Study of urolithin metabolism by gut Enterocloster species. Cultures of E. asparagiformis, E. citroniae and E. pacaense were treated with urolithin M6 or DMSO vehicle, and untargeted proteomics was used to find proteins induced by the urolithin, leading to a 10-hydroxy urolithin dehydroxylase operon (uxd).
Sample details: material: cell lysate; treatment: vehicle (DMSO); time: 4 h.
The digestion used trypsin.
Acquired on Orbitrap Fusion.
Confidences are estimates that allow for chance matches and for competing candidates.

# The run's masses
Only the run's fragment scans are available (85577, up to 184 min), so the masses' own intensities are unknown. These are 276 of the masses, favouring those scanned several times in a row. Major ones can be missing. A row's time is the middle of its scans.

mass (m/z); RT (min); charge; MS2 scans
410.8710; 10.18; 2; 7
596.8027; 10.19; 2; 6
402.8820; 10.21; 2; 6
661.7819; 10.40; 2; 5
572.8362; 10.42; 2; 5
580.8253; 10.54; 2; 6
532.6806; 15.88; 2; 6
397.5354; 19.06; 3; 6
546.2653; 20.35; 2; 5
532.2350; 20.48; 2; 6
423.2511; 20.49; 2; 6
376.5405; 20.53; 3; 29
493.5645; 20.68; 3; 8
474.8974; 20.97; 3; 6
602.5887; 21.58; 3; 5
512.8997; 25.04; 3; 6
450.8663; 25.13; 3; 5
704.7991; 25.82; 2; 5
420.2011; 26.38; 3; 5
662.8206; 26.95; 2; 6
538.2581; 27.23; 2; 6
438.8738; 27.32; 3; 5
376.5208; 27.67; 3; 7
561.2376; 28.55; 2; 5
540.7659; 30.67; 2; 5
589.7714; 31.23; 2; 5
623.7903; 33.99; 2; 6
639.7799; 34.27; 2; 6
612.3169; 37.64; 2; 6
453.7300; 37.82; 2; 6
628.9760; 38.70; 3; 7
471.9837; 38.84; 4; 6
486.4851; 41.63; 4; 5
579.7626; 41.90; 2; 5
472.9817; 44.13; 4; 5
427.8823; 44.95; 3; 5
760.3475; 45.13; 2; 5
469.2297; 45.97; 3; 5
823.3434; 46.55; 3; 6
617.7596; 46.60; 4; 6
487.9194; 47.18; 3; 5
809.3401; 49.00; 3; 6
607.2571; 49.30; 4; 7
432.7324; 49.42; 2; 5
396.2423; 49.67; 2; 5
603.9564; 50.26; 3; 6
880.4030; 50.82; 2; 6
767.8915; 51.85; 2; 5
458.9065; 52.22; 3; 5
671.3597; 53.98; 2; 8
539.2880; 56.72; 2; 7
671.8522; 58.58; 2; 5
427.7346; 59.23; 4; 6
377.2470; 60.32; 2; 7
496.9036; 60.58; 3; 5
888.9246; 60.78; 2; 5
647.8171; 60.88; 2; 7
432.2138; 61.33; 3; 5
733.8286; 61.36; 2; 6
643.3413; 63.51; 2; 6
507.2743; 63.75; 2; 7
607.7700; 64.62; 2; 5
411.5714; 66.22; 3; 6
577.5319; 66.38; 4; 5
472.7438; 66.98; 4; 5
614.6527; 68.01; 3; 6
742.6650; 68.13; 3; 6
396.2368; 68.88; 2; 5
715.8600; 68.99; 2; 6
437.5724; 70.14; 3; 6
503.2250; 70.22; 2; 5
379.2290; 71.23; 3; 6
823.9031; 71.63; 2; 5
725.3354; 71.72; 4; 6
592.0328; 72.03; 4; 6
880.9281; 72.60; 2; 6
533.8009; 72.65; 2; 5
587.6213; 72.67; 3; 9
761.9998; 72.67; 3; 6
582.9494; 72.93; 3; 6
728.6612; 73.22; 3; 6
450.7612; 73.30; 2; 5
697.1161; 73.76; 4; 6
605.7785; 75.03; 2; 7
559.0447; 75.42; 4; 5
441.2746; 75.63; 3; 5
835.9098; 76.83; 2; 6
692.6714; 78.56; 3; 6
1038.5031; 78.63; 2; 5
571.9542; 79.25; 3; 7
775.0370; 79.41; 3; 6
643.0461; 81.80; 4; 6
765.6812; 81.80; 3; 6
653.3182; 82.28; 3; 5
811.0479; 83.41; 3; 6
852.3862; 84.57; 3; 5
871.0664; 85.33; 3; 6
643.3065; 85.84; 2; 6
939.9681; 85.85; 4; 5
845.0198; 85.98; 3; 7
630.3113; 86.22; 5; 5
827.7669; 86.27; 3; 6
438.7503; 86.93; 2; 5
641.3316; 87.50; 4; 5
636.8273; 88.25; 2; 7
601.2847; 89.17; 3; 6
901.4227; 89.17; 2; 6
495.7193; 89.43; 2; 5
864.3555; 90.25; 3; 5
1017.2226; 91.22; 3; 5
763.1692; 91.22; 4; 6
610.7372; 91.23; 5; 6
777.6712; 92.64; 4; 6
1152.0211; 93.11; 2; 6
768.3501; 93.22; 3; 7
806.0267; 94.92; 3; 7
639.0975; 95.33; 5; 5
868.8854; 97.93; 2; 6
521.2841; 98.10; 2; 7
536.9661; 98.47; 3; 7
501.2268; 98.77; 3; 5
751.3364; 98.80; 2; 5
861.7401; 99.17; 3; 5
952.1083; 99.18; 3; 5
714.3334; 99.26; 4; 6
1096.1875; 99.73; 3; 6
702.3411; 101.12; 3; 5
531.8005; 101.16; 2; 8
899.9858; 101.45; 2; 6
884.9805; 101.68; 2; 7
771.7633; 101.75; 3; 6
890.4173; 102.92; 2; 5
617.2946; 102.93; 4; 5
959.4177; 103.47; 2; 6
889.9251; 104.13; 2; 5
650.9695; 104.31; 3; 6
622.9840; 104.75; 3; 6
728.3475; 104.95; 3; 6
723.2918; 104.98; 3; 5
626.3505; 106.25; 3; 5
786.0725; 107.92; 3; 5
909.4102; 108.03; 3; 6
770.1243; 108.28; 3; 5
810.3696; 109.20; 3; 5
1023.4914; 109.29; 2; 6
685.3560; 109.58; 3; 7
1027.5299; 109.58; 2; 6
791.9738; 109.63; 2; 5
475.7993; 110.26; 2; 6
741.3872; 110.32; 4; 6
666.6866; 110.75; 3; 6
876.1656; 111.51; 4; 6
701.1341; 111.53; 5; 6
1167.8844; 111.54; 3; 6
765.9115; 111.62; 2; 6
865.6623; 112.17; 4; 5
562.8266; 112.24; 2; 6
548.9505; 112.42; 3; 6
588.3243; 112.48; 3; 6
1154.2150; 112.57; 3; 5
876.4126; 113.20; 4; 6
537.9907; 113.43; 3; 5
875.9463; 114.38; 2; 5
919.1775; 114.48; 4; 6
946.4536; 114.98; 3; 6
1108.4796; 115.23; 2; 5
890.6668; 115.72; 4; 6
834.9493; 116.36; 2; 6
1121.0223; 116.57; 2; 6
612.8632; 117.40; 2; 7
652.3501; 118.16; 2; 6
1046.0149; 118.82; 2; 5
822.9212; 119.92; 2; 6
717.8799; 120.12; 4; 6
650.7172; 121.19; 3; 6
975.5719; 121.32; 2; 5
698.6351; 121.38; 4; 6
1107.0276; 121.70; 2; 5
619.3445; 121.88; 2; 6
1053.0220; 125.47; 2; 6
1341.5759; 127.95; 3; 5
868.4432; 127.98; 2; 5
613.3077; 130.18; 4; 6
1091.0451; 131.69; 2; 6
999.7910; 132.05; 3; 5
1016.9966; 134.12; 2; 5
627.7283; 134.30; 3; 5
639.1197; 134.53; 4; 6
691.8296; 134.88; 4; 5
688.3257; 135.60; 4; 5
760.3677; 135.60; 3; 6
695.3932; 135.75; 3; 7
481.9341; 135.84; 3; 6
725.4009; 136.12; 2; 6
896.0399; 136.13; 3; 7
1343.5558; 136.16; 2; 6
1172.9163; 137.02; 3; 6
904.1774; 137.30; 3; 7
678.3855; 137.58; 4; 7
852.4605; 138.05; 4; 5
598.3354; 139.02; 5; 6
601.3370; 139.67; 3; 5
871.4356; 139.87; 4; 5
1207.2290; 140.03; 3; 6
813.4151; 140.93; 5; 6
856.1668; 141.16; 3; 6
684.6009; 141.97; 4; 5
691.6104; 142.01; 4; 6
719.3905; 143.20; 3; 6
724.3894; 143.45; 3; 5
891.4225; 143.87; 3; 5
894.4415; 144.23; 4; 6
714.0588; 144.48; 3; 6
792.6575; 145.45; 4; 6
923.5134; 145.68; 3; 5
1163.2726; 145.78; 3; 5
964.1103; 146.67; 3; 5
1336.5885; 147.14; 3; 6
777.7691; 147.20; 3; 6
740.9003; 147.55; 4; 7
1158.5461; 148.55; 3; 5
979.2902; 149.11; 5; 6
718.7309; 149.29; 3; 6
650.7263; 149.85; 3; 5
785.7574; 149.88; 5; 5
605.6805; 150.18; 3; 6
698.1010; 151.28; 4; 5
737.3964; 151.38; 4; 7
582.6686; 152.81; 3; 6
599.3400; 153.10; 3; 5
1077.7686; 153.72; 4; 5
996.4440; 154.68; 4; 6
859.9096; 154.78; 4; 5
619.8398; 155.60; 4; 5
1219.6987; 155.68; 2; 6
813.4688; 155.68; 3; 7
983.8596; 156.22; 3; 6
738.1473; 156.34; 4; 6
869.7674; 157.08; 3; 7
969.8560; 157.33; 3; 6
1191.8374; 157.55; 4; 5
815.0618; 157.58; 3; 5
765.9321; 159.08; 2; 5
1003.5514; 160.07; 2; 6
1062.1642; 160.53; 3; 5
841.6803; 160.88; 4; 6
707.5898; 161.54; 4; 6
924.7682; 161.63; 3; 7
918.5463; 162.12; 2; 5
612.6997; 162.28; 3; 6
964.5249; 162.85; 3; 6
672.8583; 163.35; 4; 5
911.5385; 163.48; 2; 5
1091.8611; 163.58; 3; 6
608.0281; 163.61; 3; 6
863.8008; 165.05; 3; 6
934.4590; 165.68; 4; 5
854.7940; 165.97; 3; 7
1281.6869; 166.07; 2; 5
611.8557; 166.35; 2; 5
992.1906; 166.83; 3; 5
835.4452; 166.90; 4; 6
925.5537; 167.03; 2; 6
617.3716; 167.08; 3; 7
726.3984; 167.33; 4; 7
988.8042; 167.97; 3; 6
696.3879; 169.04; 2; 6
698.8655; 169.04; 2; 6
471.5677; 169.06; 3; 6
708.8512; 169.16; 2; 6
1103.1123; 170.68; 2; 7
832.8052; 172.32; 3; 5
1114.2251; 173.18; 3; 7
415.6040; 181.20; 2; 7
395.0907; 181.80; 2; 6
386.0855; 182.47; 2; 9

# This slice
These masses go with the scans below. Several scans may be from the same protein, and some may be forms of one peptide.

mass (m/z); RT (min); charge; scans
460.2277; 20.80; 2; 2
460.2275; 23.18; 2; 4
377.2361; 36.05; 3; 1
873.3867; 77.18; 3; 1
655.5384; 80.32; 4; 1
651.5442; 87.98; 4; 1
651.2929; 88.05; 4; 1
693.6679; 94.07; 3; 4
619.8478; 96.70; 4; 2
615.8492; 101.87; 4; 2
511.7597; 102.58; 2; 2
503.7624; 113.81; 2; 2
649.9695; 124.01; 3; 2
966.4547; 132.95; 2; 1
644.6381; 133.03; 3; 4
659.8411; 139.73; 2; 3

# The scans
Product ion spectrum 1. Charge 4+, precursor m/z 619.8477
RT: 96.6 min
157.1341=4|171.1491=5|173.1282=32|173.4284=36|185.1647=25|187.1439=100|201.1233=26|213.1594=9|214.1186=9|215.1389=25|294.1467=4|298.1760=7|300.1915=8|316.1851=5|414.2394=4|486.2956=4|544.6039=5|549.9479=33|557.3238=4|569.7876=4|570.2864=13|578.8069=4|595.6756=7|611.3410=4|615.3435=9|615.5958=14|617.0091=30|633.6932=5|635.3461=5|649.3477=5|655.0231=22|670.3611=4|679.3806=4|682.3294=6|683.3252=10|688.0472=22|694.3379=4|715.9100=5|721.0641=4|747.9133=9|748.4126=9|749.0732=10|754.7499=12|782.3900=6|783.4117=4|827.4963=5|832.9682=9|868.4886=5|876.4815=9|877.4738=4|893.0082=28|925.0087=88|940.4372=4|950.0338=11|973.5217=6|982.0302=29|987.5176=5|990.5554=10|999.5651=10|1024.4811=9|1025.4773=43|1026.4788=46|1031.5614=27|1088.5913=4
Potential peptides:
  TLTVVNPSGLHLRPAGVLSQAAM[+15.9949]K: 0.90
Ions assigned:
294.1467	y2
679.3806	y13++
747.9133	y14++
832.9682	y16++
876.4815	y17++
925.0087	y18++
617.0091	y18+++
982.0302	y19++
655.0231	y19+++
1031.5614	y20++
688.0472	y20+++
721.0641	y21+++
754.7499	y22+++
215.1389	b2
316.1851	b3
973.5217	y10-H2O
715.9100	y14-CH4SO++
893.0082	y18-CH4SO++
950.0338	y19-CH4SO++
999.5651	y20-CH4SO++
298.1760	b3-H2O
611.3410	b6-NH3
187.1439	a2
615.3435	prec-H2O++++
615.5958	prec-NH3++++
173.1282	internal TV-CO
185.1647	internal VL-CO
201.1233	internal TV
213.1594	internal VL
214.1186	internal VN
300.1915	internal TVV
748.4126	y14++ iso1

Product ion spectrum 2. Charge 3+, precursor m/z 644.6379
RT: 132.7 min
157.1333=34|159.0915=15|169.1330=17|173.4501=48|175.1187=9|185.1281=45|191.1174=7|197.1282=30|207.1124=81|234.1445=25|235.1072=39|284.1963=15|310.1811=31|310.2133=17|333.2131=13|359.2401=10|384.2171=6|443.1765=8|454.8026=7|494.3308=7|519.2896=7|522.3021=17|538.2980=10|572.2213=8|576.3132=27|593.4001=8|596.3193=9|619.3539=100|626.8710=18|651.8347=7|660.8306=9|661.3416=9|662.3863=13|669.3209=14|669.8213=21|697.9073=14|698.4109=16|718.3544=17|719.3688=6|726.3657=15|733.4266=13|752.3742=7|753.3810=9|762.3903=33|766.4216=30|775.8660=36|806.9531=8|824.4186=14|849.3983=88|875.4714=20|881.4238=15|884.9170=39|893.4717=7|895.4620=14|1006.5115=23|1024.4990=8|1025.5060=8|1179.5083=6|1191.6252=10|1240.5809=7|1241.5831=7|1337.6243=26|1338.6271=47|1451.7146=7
Potential peptides:
  YAFDDEGKMLWGWVSK: 0.99
Ions assigned:
234.1445	y2
333.2131	y3
519.2896	y4
576.3132	y5
762.3903	y6
875.4714	y7
1006.5115	y8
1191.6252	y10
596.3193	y10++
660.8306	y11++
718.3544	y12++
775.8660	y13++
849.3983	y14++
884.9170	y15++
235.1072	b2
651.8347	y11-H2O++
207.1124	a2
159.0915	imm(W)

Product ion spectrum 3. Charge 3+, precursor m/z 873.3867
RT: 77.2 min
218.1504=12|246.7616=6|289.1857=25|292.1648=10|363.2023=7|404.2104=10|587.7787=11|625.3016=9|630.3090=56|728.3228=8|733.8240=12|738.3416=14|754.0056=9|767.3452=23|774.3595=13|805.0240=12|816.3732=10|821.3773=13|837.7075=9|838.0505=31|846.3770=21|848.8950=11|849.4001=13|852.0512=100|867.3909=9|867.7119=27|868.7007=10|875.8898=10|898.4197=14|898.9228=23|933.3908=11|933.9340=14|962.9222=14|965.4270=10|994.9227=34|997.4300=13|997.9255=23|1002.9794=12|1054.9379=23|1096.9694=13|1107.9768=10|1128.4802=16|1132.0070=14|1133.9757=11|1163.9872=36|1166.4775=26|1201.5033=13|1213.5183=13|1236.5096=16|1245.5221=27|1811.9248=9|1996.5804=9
Potential peptides:
  KYAFDENGAM[+15.9949]TAEWSRDPEDAAK: 0.99
Ions assigned:
218.1504	y2
289.1857	y3
404.2104	y4
630.3090	y6
587.7787	y10++
738.3416	y13++
875.8898	y16++
997.4300	y18++
1054.9379	y19++
1128.4802	y20++
1163.9872	y21++
1245.5221	y22++
292.1648	b2
363.2023	b3
625.3016	b5
994.9227	b17++
1107.9768	b19++
1236.5096	b22++
728.3228	y7-NH3
965.4270	y18-CH4SO++
852.0512	prec-CH4SO+++
867.3909	prec-H2O+++
867.7119	prec-NH3+++
997.9255	y18++ iso1

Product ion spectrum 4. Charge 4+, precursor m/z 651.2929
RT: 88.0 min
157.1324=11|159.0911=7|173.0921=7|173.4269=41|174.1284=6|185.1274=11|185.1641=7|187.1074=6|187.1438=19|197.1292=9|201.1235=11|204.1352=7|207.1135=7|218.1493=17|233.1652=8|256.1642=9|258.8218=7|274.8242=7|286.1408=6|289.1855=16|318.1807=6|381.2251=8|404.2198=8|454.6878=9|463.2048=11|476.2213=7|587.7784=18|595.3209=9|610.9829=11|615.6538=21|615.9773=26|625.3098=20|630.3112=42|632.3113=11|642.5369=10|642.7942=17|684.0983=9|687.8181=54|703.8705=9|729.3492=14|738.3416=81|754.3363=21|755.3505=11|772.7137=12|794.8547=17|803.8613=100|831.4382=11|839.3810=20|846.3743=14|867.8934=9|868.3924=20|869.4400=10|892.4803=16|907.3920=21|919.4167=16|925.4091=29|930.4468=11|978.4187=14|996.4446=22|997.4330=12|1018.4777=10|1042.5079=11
Compared with scan 3, the neutral mass is about 16.00 Da lighter. Recurring here: that scan's b5, y2, y3, y4, y6, y10++ and y13++. Shifted by that mass, divided by the ion's charge: that scan's y16++ to 867.8934.
Potential peptides:
  KYAFDENGAMTAEWSRDPEDAAK: 0.99
Ions assigned:
218.1493	y2
289.1855	y3
404.2198	y4
630.3112	y6
587.7784	y10++
687.8181	y12++
738.3416	y13++
803.8613	y14++
839.3810	y15++
867.8934	y16++
625.3098	b5
754.3363	b6
868.3924	b7
925.4091	b8
463.2048	b8++
996.4446	b9
201.1235	y2-NH3
729.3492	y13-H2O++
794.8547	y14-H2O++
907.3920	b8-H2O
454.6878	b8-NH3++
978.4187	b9-H2O
173.0921	internal TA
159.0911	imm(W)

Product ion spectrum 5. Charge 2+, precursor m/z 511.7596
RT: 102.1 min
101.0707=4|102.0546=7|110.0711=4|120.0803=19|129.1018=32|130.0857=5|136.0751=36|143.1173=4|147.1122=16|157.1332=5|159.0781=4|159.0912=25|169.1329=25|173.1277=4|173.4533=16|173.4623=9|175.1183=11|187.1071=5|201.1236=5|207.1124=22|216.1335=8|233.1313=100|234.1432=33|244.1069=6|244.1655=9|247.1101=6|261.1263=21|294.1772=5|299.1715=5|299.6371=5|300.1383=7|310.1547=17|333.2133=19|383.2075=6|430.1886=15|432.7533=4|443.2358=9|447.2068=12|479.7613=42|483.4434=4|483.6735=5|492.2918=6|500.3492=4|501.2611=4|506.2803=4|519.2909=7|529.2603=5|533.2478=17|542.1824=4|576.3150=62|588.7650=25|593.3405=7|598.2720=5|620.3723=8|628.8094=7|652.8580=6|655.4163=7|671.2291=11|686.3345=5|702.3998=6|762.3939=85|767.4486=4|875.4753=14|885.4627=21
Compared with scan 2, the neutral mass is about 909.39 Da lighter. Recurring here: that scan's y2, y3, y4, y5, y6 and y7.
Potential peptides:
  M[+15.9949]LWGWVSK: 0.99
Ions assigned:
147.1122	y1
234.1432	y2
333.2133	y3
519.2909	y4
576.3150	y5
762.3939	y6
875.4753	y7
261.1263	b2
447.2068	b3
129.1018	y1-H2O
130.0857	y1-NH3
216.1335	y2-H2O
383.2075	b3-CH4SO
233.1313	a2
479.7613	prec-CH4SO++
187.1071	internal VS
244.1069	internal WG
430.1886	internal WGW
159.0912	imm(W)
Looks chimeric with: HSSDDEPFAALAFK [z=3] - b5 542.1824, y6 620.3723, b6 671.2291, y7 767.4486

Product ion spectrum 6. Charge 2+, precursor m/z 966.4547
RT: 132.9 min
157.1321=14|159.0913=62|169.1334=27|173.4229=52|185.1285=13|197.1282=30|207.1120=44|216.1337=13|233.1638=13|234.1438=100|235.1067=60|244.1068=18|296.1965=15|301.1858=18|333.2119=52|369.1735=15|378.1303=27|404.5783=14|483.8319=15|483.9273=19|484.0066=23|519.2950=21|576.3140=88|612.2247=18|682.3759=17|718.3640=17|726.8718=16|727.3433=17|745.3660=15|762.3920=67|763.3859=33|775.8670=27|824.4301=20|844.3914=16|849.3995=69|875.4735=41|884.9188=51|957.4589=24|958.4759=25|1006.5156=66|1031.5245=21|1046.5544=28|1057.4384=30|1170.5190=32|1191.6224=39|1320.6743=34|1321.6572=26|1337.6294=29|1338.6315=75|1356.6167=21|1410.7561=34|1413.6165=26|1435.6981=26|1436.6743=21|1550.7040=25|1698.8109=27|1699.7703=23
Same neutral mass as scan 2, in a different charge state and at about the same time. Shared peaks include scan 2's y5, y6, y7, y8, y10, y13++, y14++ and y15++.
Potential peptides:
  YAFDDEGKMLWGWVSK: 0.99
Ions assigned:
234.1438	y2
333.2119	y3
519.2950	y4
576.3140	y5
762.3920	y6
875.4735	y7
1006.5156	y8
1191.6224	y10
1320.6743	y11
1435.6981	y12
775.8670	y13++
849.3995	y14++
884.9188	y15++
235.1067	b2
612.2247	b5
1057.4384	b9
1170.5190	b10
1413.6165	b12
216.1337	y2-H2O
745.3660	y6-NH3
207.1120	a2
244.1068	internal WG
378.1303	internal FDD
159.0913	imm(W)

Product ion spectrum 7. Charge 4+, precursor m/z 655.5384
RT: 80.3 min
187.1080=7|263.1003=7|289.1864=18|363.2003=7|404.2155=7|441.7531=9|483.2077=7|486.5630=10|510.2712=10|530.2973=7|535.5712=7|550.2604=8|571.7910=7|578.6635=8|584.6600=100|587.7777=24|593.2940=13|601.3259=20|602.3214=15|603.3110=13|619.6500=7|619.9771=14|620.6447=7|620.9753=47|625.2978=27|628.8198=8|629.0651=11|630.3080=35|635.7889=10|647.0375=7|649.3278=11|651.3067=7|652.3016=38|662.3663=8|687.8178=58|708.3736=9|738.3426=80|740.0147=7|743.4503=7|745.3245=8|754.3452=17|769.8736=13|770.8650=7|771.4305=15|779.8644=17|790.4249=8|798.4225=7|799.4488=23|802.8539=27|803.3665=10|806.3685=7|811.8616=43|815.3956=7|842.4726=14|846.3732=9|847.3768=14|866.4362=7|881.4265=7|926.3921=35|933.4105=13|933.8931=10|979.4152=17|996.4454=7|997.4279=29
Relative to scan 3, the neutral mass is about 0.99 Da heavier. Recurring here: that scan's b3, b5, y3, y4, y6, y10++ and y13++.
Potential peptides:
  KYAFDEN[+0.9840]GAM[+15.9949]TAEWSRDPEDAAK: 0.95
Ions assigned:
289.1864	y3
404.2155	y4
630.3080	y6
745.3245	y7
587.7777	y10++
652.3016	y11++
687.8178	y12++
738.3426	y13++
811.8616	y14++
847.3768	y15++
933.4105	y17++
363.2003	b3
510.2712	b4
625.2978	b5
754.3452	b6
926.3921	b8
997.4279	b9
779.8644	y14-CH4SO++
802.8539	y14-H2O++
979.4152	b9-H2O
263.1003	internal FD

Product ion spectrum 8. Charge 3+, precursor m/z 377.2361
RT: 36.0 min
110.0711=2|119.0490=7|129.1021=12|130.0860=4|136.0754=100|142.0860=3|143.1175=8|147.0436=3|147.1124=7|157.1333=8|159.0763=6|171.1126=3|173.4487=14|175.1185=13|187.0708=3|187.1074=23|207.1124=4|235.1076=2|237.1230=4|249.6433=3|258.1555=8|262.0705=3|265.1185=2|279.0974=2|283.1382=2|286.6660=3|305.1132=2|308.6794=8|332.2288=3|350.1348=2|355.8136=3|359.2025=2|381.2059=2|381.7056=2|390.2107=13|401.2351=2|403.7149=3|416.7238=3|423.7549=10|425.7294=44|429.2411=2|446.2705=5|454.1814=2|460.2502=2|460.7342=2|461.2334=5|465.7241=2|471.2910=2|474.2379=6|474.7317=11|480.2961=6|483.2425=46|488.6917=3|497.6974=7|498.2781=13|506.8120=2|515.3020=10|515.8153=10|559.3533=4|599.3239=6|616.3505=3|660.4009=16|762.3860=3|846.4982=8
Potential peptides:
  VALK[+58.0055]TINGKK: 0.75
  anything else: 0.25
Ions assigned:
147.1124	y1
332.2288	y3
446.2705	y4
559.3533	y5
660.4009	y6
846.4982	y7
423.7549	y7++
480.2961	y8++
515.8153	y9++
171.1126	b2
129.1021	y1-H2O
130.0860	y1-NH3
429.2411	y4-NH3
471.2910	y8-H2O++
506.8120	y9-H2O++
143.1175	a2

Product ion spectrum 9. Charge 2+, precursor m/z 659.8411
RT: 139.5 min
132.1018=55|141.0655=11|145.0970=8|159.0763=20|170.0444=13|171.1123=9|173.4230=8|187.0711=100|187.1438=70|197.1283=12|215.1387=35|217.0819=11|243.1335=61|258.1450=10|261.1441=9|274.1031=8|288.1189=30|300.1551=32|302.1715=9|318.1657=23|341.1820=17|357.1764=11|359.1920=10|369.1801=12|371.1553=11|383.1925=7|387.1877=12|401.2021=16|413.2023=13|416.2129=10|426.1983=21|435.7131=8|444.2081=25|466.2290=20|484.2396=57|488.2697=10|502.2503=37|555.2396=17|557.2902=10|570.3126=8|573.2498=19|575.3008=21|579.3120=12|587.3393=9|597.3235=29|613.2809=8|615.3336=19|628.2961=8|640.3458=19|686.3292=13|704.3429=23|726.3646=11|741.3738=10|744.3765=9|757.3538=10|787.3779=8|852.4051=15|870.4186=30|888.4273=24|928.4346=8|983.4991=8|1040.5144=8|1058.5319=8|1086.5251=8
Potential peptides:
  TLSEAIESGLGEL: 0.99
Ions assigned:
132.1018	y1
261.1441	y2
318.1657	y3
488.2697	y5
575.3008	y6
704.3429	y7
215.1387	b2
302.1715	b3
502.2503	b5
615.3336	b6
744.3765	b7
888.4273	b9
1058.5319	b11
243.1335	y2-H2O
300.1551	y3-H2O
557.2902	y6-H2O
686.3292	y7-H2O
1086.5251	y11-H2O
197.1283	b2-H2O
413.2023	b4-H2O
484.2396	b5-H2O
597.3235	b6-H2O
726.3646	b7-H2O
870.4186	b9-H2O
983.4991	b10-H2O
187.1438	a2
587.3393	a6
159.0763	internal GE-CO
171.1123	internal GL
187.0711	internal GE
217.0819	internal SE
258.1450	internal SGL
274.1031	internal ESG
288.1189	internal SEA
357.1764	internal GLGE
387.1877	internal IESG
401.2021	internal LSEA

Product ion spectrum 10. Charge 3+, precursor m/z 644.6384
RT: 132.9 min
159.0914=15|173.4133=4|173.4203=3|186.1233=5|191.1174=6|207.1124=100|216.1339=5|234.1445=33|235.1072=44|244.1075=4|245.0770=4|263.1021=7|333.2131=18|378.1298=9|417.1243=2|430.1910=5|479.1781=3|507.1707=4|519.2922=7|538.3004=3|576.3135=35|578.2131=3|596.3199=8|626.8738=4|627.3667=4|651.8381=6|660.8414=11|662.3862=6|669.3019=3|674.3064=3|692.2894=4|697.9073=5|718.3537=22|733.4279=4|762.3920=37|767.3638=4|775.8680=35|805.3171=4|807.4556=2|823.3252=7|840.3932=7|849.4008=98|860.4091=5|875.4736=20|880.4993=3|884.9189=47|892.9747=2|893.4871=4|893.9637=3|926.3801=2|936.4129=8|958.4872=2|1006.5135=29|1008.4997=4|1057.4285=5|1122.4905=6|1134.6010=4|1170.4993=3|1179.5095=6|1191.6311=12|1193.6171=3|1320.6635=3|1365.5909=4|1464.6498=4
Same neutral mass as scan 6, in a different charge state and at about the same time. Shared peaks include that scan's y6, y7, y8, y10, y11, y13++, y14++ and y15++.
Potential peptides:
  YAFDDEGKMLWGWVSK: 0.99
Ions assigned:
234.1445	y2
333.2131	y3
519.2922	y4
576.3135	y5
762.3920	y6
875.4736	y7
1006.5135	y8
1134.6010	y9
1191.6311	y10
596.3199	y10++
1320.6635	y11
660.8414	y11++
718.3537	y12++
775.8680	y13++
849.4008	y14++
884.9189	y15++
235.1072	b2
926.3801	b8
1057.4285	b9
1170.4993	b10
216.1339	y2-H2O
651.8381	y11-H2O++
840.3932	y14-H2O++
207.1124	a2
186.1233	internal GK
244.1075	internal WG
245.0770	internal DE
263.1021	internal FD
378.1298	internal FDD
417.1243	internal DDEG
430.1910	internal DEGK
507.1707	internal FDDE
159.0914	imm(W)

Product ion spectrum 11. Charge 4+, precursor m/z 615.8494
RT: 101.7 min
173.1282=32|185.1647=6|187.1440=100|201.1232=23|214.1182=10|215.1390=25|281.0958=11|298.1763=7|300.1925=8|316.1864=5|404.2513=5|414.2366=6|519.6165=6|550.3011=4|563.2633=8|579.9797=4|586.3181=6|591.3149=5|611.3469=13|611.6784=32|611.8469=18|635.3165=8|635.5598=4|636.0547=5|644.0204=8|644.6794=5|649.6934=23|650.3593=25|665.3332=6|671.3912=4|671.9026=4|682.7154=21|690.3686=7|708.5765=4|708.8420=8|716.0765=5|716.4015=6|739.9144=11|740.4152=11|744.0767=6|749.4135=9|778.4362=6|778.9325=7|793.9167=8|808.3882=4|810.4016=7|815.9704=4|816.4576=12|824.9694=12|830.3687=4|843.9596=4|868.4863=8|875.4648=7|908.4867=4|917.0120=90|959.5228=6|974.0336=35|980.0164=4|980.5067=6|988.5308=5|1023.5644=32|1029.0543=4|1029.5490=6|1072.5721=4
Against scan 1, the neutral mass is about 15.99 Da lighter. Recurring here: that scan's b2 and b3. Shifted by that mass, divided by the ion's charge: that scan's y13++ to 671.3912, y14++ to 739.9144, y16++ to 824.9694, y17++ to 868.4863, y18++ to 917.0120.
Potential peptides:
  TLTVVNPSGLHLRPAGVLSQAAMK: 0.90
Ions assigned:
635.3165	y6
1072.5721	y11
671.3912	y13++
739.9144	y14++
824.9694	y16++
868.4863	y17++
917.0120	y18++
611.6784	y18+++
974.0336	y19++
649.6934	y19+++
1023.5644	y20++
682.7154	y20+++
749.4135	y22+++
215.1390	b2
316.1864	b3
815.9704	y16-H2O++
816.4576	y16-NH3++
908.4867	y18-NH3++
298.1763	b3-H2O
187.1440	a2
611.3469	prec-H2O++++
173.1282	internal TV-CO
201.1232	internal TV
214.1182	internal VN
300.1925	internal TVV
414.2366	internal TVVN
740.4152	y14++ iso1

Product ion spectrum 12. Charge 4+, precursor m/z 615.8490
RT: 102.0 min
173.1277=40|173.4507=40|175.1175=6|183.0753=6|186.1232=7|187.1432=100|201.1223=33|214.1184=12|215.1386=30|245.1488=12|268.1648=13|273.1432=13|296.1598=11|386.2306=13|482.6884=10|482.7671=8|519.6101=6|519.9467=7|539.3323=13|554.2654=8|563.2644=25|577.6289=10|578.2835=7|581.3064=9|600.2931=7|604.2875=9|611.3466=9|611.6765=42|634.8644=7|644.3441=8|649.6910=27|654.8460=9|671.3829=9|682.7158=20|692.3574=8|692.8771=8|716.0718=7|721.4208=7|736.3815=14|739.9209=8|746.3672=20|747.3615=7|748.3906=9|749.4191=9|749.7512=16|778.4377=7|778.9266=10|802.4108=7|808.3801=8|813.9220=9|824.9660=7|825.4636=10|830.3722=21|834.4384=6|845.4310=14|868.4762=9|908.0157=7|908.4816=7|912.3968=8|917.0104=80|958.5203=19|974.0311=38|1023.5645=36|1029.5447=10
Same precursor as scan 11 and at about the same time. Shared peaks include that scan's y17++, y18++, y18+++, y19++, y19+++, y20++, y20+++ and y22+++.
Potential peptides:
  TLTVVNPSGLHLRPAGVLSQAAMK: 0.90
Ions assigned:
671.3829	y13++
739.9209	y14++
824.9660	y16++
868.4762	y17++
917.0104	y18++
611.6765	y18+++
974.0311	y19++
649.6910	y19+++
1023.5645	y20++
682.7158	y20+++
749.4191	y22+++
215.1386	b2
187.1432	a2
611.3466	prec-H2O++++
173.1277	internal TV-CO
186.1232	internal VN-CO
201.1223	internal TV
214.1184	internal VN
749.7512	y22+++ iso1
825.4636	y16++ iso1

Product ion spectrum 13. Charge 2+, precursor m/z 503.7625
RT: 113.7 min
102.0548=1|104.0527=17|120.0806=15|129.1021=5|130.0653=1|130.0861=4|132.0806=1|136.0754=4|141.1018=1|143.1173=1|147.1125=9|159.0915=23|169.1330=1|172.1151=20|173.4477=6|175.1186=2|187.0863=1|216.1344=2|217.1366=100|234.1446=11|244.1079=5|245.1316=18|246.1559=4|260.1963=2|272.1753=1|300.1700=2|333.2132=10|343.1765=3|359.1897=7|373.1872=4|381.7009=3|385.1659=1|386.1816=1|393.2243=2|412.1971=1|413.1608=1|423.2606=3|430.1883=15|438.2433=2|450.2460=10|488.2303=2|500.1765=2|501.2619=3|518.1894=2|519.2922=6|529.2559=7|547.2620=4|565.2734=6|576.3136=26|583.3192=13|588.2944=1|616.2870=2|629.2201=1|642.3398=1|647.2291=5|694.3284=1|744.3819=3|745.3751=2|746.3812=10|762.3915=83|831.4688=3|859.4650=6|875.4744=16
Compared with scan 5, this peptide measures about 15.99 Da lighter. The peaks in common include scan 5's y1, y2, y3, y4, y5, y6 and y7. Shifted by that mass: scan 5's b2 to 245.1316.
Potential peptides:
  MLWGWVSK: 0.99
Ions assigned:
147.1125	y1
234.1446	y2
333.2132	y3
519.2922	y4
576.3136	y5
762.3915	y6
381.7009	y6++
875.4744	y7
438.2433	y7++
245.1316	b2
488.2303	b4
129.1021	y1-H2O
130.0861	y1-NH3
216.1344	y2-H2O
744.3819	y6-H2O
373.1872	y6-NH3++
217.1366	a2
244.1079	internal WG
272.1753	internal LW-CO
300.1700	internal LW
343.1765	internal GWV
430.1883	internal WGW
529.2559	internal WGWV
104.0527	imm(M)
159.0915	imm(W)

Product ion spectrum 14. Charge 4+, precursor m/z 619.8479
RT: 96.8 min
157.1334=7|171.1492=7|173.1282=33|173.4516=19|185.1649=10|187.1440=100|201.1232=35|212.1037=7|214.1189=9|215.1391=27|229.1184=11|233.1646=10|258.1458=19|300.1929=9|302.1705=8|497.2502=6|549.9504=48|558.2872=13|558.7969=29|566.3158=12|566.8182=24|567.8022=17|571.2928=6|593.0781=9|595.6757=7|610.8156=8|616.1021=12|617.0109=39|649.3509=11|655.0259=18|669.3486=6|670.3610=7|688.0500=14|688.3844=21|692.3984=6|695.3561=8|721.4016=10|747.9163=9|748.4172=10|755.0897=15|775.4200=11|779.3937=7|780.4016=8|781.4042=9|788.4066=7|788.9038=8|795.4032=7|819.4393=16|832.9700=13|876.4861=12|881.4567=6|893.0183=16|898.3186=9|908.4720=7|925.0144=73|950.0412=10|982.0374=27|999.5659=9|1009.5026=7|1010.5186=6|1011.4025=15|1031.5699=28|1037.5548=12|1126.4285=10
Same precursor as scan 1 and at about the same time. Recurring here: scan 1's y16++, y17++, y18++, y18+++, y19++, y19+++, y20++ and y20+++.
Potential peptides:
  TLTVVNPSGLHLRPAGVLSQAAM[+15.9949]K: 0.90
Ions assigned:
747.9163	y14++
832.9700	y16++
876.4861	y17++
925.0144	y18++
617.0109	y18+++
982.0374	y19++
655.0259	y19+++
1031.5699	y20++
688.0500	y20+++
566.3158	y22++++
215.1391	b2
893.0183	y18-CH4SO++
950.0412	y19-CH4SO++
999.5659	y20-CH4SO++
187.1440	a2
258.1458	internal SGL
300.1929	internal TVV
688.3844	y20+++ iso1
748.4172	y14++ iso1

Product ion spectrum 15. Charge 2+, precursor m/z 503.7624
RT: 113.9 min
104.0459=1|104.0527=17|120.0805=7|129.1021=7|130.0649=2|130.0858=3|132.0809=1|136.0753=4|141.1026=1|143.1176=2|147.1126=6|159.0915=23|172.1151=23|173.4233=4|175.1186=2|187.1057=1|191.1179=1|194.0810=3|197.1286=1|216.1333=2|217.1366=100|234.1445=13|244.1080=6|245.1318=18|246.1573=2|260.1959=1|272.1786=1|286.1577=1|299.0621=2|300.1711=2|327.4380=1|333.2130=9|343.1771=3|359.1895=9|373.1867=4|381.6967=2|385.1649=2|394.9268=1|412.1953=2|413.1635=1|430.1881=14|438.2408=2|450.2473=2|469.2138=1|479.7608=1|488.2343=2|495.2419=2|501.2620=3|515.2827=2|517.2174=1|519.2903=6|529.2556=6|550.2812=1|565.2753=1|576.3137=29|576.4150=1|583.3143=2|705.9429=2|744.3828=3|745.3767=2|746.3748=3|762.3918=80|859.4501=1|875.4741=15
Same precursor as scan 13 and at about the same time. The peaks in common include that scan's y2, y3, y4, y5, y6, y6++, y7 and y7++.
Potential peptides:
  MLWGWVSK: 0.99
Ions assigned:
147.1126	y1
234.1445	y2
333.2130	y3
519.2903	y4
576.3137	y5
762.3918	y6
381.6967	y6++
875.4741	y7
438.2408	y7++
245.1318	b2
488.2343	b4
129.1021	y1-H2O
130.0858	y1-NH3
216.1333	y2-H2O
744.3828	y6-H2O
373.1867	y6-NH3++
217.1366	a2
187.1057	internal VS
244.1080	internal WG
300.1711	internal LW
343.1771	internal GWV
430.1881	internal WGW
529.2556	internal WGWV
104.0527	imm(M)
159.0915	imm(W)

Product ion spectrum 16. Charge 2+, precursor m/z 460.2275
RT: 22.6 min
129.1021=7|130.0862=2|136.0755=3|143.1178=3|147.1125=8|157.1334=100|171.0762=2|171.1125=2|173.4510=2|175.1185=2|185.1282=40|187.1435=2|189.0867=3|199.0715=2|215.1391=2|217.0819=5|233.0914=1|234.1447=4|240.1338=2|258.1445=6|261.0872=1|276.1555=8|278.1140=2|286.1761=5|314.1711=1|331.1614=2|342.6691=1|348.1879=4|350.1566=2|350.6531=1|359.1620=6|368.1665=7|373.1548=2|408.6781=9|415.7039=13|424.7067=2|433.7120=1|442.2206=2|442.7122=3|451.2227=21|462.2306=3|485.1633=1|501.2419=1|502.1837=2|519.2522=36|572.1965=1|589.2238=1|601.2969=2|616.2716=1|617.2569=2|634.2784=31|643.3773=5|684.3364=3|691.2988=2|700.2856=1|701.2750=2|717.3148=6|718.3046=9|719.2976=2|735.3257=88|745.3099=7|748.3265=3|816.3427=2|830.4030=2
Potential peptides:
  ALTN[+0.9840]GNNSK: 0.99
Ions assigned:
147.1125	y1
234.1447	y2
348.1879	y3
462.2306	y4
519.2522	y5
634.2784	y6
735.3257	y7
368.1665	y7++
424.7067	y8++
185.1282	b2
286.1761	b3
129.1021	y1-H2O
130.0862	y1-NH3
331.1614	y3-NH3
501.2419	y5-H2O
616.2716	y6-H2O
617.2569	y6-NH3
717.3148	y7-H2O
718.3046	y7-NH3
359.1620	y7-H2O++
830.4030	y8-H2O
415.7039	y8-H2O++
157.1334	a2
451.2227	prec-H2O++
187.1435	internal LT-CO
189.0867	internal TN[+0.9840]-CO
199.0715	internal TN[+0.9840]-H2O
215.1391	internal LT
217.0819	internal TN[+0.9840]

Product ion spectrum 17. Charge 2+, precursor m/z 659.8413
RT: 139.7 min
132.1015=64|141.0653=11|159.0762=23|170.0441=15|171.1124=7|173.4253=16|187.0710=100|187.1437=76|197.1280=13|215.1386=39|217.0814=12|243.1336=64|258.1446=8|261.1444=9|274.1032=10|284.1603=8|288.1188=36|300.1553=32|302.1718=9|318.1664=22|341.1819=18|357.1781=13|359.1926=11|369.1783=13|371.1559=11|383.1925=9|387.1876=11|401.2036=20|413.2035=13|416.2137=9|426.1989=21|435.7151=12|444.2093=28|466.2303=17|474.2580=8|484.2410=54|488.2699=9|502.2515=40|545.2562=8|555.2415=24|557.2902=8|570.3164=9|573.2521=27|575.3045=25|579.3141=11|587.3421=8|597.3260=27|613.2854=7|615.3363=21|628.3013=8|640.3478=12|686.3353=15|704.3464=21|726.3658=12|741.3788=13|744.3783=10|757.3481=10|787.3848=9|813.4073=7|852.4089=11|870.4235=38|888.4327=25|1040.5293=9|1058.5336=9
Same precursor as scan 9 and at about the same time. Shared peaks include that scan's b9, b11, y1, y2, y3, y5, y6 and y7.
Potential peptides:
  TLSEAIESGLGEL: 0.99
Ions assigned:
132.1015	y1
261.1444	y2
318.1664	y3
488.2699	y5
575.3045	y6
704.3464	y7
215.1386	b2
302.1718	b3
502.2515	b5
615.3363	b6
744.3783	b7
888.4327	b9
1058.5336	b11
243.1336	y2-H2O
300.1553	y3-H2O
557.2902	y6-H2O
686.3353	y7-H2O
197.1280	b2-H2O
284.1603	b3-H2O
413.2035	b4-H2O
484.2410	b5-H2O
597.3260	b6-H2O
726.3658	b7-H2O
813.4073	b8-H2O
870.4235	b9-H2O
1040.5293	b11-H2O
187.1437	a2
474.2580	a5
587.3421	a6
159.0762	internal GE-CO
171.1124	internal GL
187.0710	internal GE
217.0814	internal SE
258.1446	internal SGL
274.1032	internal ESG
288.1188	internal SEA
357.1781	internal GLGE
387.1876	internal IESG
401.2036	internal LSEA

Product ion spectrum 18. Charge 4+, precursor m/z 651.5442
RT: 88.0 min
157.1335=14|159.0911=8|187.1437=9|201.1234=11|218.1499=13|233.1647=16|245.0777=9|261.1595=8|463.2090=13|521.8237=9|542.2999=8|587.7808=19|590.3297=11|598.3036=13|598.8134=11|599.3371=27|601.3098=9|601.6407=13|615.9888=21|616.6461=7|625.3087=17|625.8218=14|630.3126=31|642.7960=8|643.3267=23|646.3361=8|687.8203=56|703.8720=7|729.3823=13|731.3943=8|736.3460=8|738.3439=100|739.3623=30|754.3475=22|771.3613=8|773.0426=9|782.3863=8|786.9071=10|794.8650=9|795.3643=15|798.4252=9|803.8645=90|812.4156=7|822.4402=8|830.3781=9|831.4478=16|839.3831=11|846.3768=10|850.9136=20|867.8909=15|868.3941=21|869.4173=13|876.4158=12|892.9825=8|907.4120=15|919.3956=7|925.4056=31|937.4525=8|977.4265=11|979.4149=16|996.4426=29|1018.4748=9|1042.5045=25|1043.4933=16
Potential peptides:
  KYAFDENGAMTAEWSRDPEDAAK picked at isotope +1: 0.90
Ions assigned:
218.1499	y2
630.3126	y6
587.7808	y10++
687.8203	y12++
738.3439	y13++
803.8645	y14++
839.3831	y15++
867.8909	y16++
625.3087	b5
754.3475	b6
868.3941	b7
925.4056	b8
463.2090	b8++
996.4426	b9
201.1234	y2-NH3
794.8650	y14-H2O++
795.3643	y14-NH3++
830.3781	y15-H2O++
907.4120	b8-H2O
979.4149	b9-NH3
245.0777	internal DE
159.0911	imm(W)

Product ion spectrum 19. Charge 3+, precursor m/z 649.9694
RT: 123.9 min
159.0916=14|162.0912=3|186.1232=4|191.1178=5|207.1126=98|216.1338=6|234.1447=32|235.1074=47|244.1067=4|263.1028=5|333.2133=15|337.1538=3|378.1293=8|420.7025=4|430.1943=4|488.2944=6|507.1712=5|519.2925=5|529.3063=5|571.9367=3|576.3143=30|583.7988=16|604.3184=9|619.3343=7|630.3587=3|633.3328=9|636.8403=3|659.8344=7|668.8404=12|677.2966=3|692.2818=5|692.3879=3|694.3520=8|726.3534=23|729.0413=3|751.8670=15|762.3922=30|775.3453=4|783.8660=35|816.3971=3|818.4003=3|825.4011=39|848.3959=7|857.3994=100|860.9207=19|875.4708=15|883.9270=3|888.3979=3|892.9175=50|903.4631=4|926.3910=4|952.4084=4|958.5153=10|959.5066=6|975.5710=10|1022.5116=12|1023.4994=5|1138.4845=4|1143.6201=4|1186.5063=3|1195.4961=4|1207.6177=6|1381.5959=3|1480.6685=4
Against scan 6, this peptide measures about 15.99 Da heavier. The peaks in common include scan 6's b2, y2, y3, y4, y5, y6 and y7. Moved by the same mass, divided by the ion's charge: scan 6's b10 to 1186.5063, y8 to 1022.5116, y10 to 1207.6177, y13++ to 783.8660, y14++ to 857.3994.
Potential peptides:
  YAFDDEGKM[+15.9949]LWGWVSK: 0.99
Ions assigned:
234.1447	y2
333.2133	y3
519.2925	y4
576.3143	y5
762.3922	y6
875.4708	y7
1022.5116	y8
1207.6177	y10
604.3184	y10++
668.8404	y11++
726.3534	y12++
783.8660	y13++
857.3994	y14++
571.9367	y14+++
892.9175	y15++
235.1074	b2
926.3910	b8
1186.5063	b10
216.1338	y2-H2O
958.5153	y8-CH4SO
636.8403	y11-CH4SO++
659.8344	y11-H2O++
694.3520	y12-CH4SO++
751.8670	y13-CH4SO++
775.3453	y13-NH3++
825.4011	y14-CH4SO++
848.3959	y14-H2O++
860.9207	y15-CH4SO++
207.1126	a2
186.1232	internal GK
244.1067	internal WG
263.1028	internal FD
378.1293	internal FDD
430.1943	internal DEGK
507.1712	internal FDDE
159.0916	imm(W)

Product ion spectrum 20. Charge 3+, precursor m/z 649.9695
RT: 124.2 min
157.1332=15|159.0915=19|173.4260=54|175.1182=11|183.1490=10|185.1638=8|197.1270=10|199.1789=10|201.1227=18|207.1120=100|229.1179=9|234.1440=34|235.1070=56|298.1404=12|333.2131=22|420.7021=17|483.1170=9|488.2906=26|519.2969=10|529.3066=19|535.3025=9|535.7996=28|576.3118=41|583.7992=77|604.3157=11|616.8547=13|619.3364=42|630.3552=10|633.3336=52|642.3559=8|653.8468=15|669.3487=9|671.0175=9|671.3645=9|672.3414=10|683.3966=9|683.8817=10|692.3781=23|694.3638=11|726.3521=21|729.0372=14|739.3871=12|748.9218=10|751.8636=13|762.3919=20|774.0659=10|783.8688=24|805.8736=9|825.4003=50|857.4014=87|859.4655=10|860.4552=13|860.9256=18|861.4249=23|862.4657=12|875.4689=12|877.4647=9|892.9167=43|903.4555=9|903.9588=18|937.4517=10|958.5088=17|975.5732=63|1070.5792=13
Same precursor as scan 19 and at about the same time. Recurring here: scan 19's y5, y6, y7, y10++, y12++, y13++, y14++ and y15++.
Potential peptides:
  YAFDDEGKM[+15.9949]LWGWVSK: 0.99
Ions assigned:
234.1440	y2
333.2131	y3
519.2969	y4
576.3118	y5
762.3919	y6
875.4689	y7
604.3157	y10++
726.3521	y12++
783.8688	y13++
857.4014	y14++
892.9167	y15++
235.1070	b2
958.5088	y8-CH4SO
751.8636	y13-CH4SO++
825.4003	y14-CH4SO++
207.1120	a2
159.0915	imm(W)

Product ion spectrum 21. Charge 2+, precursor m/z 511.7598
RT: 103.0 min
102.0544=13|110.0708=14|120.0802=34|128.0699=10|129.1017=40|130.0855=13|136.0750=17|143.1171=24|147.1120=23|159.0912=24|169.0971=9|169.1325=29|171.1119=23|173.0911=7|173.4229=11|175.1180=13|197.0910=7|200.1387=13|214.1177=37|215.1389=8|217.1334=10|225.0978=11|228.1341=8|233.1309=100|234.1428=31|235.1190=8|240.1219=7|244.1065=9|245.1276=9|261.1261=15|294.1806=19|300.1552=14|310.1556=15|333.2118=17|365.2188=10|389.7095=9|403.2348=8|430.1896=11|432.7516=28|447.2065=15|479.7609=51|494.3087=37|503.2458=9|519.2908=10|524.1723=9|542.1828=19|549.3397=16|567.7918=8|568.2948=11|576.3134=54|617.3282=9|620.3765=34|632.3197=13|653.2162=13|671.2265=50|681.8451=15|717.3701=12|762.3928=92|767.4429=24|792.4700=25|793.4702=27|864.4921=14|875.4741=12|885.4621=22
Same precursor as scan 5. The peaks in common include that scan's b3, y1, y2, y3, y4, y5, y6 and y7.
Potential peptides:
  M[+15.9949]LWGWVSK: 0.99
Ions assigned:
147.1120	y1
234.1428	y2
333.2118	y3
519.2908	y4
576.3134	y5
762.3928	y6
875.4741	y7
261.1261	b2
447.2065	b3
129.1017	y1-H2O
130.0855	y1-NH3
233.1309	a2
479.7609	prec-CH4SO++
503.2458	prec-NH3++
159.0912	imm(W)

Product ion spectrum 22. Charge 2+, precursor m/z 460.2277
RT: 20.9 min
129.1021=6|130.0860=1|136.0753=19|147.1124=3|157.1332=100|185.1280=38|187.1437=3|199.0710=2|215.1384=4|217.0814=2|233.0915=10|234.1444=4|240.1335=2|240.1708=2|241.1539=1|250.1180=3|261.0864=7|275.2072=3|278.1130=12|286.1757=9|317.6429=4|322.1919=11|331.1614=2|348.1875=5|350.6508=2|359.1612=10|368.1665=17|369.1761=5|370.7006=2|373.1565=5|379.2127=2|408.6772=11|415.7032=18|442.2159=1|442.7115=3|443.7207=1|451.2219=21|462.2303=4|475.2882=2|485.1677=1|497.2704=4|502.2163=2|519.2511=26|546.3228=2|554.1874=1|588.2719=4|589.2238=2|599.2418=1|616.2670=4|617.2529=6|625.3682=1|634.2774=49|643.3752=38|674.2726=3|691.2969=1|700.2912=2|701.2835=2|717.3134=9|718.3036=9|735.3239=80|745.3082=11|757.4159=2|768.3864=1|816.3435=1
Same precursor as scan 16, but 2 min earlier. Shared peaks include that scan's y1, y2, y3, y4, y5, y6, y7 and y7++.
Potential peptides:
  ALTN[+0.9840]GNNSK: 0.99
Ions assigned:
147.1124	y1
234.1444	y2
348.1875	y3
462.2303	y4
519.2511	y5
634.2774	y6
317.6429	y6++
735.3239	y7
368.1665	y7++
185.1280	b2
286.1757	b3
129.1021	y1-H2O
130.0860	y1-NH3
331.1614	y3-NH3
616.2670	y6-H2O
617.2529	y6-NH3
717.3134	y7-H2O
718.3036	y7-NH3
359.1612	y7-H2O++
415.7032	y8-H2O++
157.1332	a2
451.2219	prec-H2O++
187.1437	internal LT-CO
199.0710	internal TN[+0.9840]-H2O
215.1384	internal LT
217.0814	internal TN[+0.9840]

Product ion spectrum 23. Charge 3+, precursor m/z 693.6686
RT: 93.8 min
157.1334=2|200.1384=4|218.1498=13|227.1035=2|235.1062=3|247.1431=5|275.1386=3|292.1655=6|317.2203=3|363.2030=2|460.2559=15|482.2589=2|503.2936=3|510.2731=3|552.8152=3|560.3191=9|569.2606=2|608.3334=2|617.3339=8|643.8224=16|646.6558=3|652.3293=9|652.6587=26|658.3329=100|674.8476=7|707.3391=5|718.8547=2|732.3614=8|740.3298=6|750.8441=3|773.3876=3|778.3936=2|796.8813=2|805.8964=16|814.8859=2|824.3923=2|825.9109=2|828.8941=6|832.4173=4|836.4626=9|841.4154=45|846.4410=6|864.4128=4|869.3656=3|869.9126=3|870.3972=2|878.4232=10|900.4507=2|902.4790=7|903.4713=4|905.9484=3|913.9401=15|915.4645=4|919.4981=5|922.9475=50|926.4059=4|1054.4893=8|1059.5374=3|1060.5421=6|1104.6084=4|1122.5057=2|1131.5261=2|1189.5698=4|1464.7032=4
Potential peptides:
  KYAFDDEGKM[+15.9949]LWGWVSK picked at isotope +3: 0.45
  anything else: 0.55
Ions assigned:
292.1655	b2
363.2030	b3
510.2731	b4
740.3298	b6
869.3656	b7
926.4059	b8
1054.4893	b9
750.8441	b12++
275.1386	b2-NH3

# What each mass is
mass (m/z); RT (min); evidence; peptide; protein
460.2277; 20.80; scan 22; ALTN[+0.9840]GNNSK; Argininosuccinate lyase (A0AA41FMU1)
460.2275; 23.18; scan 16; ALTN[+0.9840]GNNSK; Argininosuccinate lyase (A0AA41FMU1)
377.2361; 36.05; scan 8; VALK[+58.0055]TINGKK (uncertain); Argininosuccinate lyase (A0AA41FMU1), if the peptide is right
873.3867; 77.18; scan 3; KYAFDENGAM[+15.9949]TAEWSRDPEDAAK; Argininosuccinate lyase (A0AA41FMU1)
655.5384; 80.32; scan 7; KYAFDEN[+0.9840]GAM[+15.9949]TAEWSRDPEDAAK; Argininosuccinate lyase (A0AA41FMU1)
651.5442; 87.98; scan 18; KYAFDENGAMTAEWSRDPEDAAK picked at isotope +1; Argininosuccinate lyase (A0AA41FMU1)
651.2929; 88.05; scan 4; KYAFDENGAMTAEWSRDPEDAAK; Argininosuccinate lyase (A0AA41FMU1)
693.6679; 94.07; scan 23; KYAFDDEGKM[+15.9949]LWGWVSK picked at isotope +3 (only a guess); Argininosuccinate lyase (A0AA41FMU1), if the peptide is right
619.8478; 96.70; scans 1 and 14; TLTVVNPSGLHLRPAGVLSQAAM[+15.9949]K; Phosphocarrier, HPr family (C0CZ57)
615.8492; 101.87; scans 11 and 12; TLTVVNPSGLHLRPAGVLSQAAMK; Phosphocarrier, HPr family (C0CZ57)
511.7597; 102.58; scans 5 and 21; M[+15.9949]LWGWVSK; Argininosuccinate lyase (A0AA41FMU1)
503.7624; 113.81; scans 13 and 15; MLWGWVSK; Argininosuccinate lyase (A0AA41FMU1)
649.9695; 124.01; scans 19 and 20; YAFDDEGKM[+15.9949]LWGWVSK; Argininosuccinate lyase (A0AA41FMU1)
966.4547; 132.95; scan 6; YAFDDEGKMLWGWVSK; Argininosuccinate lyase (A0AA41FMU1)
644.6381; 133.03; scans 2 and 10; YAFDDEGKMLWGWVSK; Argininosuccinate lyase (A0AA41FMU1)
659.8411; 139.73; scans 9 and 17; TLSEAIESGLGEL; Phosphocarrier, HPr family (C0CZ57)

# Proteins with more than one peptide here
- Scans 1, 9, 11, 12, 14 and 17: 2 peptides of Phosphocarrier, HPr family (CLOSTASPAR_02284, C0CZ57, [Clostridium] asparagiforme). These scans cover residues 5-28 and 76-88 of its 88 residues.
- Scans 2, 3, 4, 5, 6, 7, 10, 13, 15, 16, 18, 19, 20, 21 and 22: 4 peptides of Argininosuccinate lyase (GPL26_29645, A0AA41FMU1, Enterocloster citroniae). These scans cover residues 84-92, 103-118 and 207-229 of its 543 residues. Scans 8 and 23 may belong here too.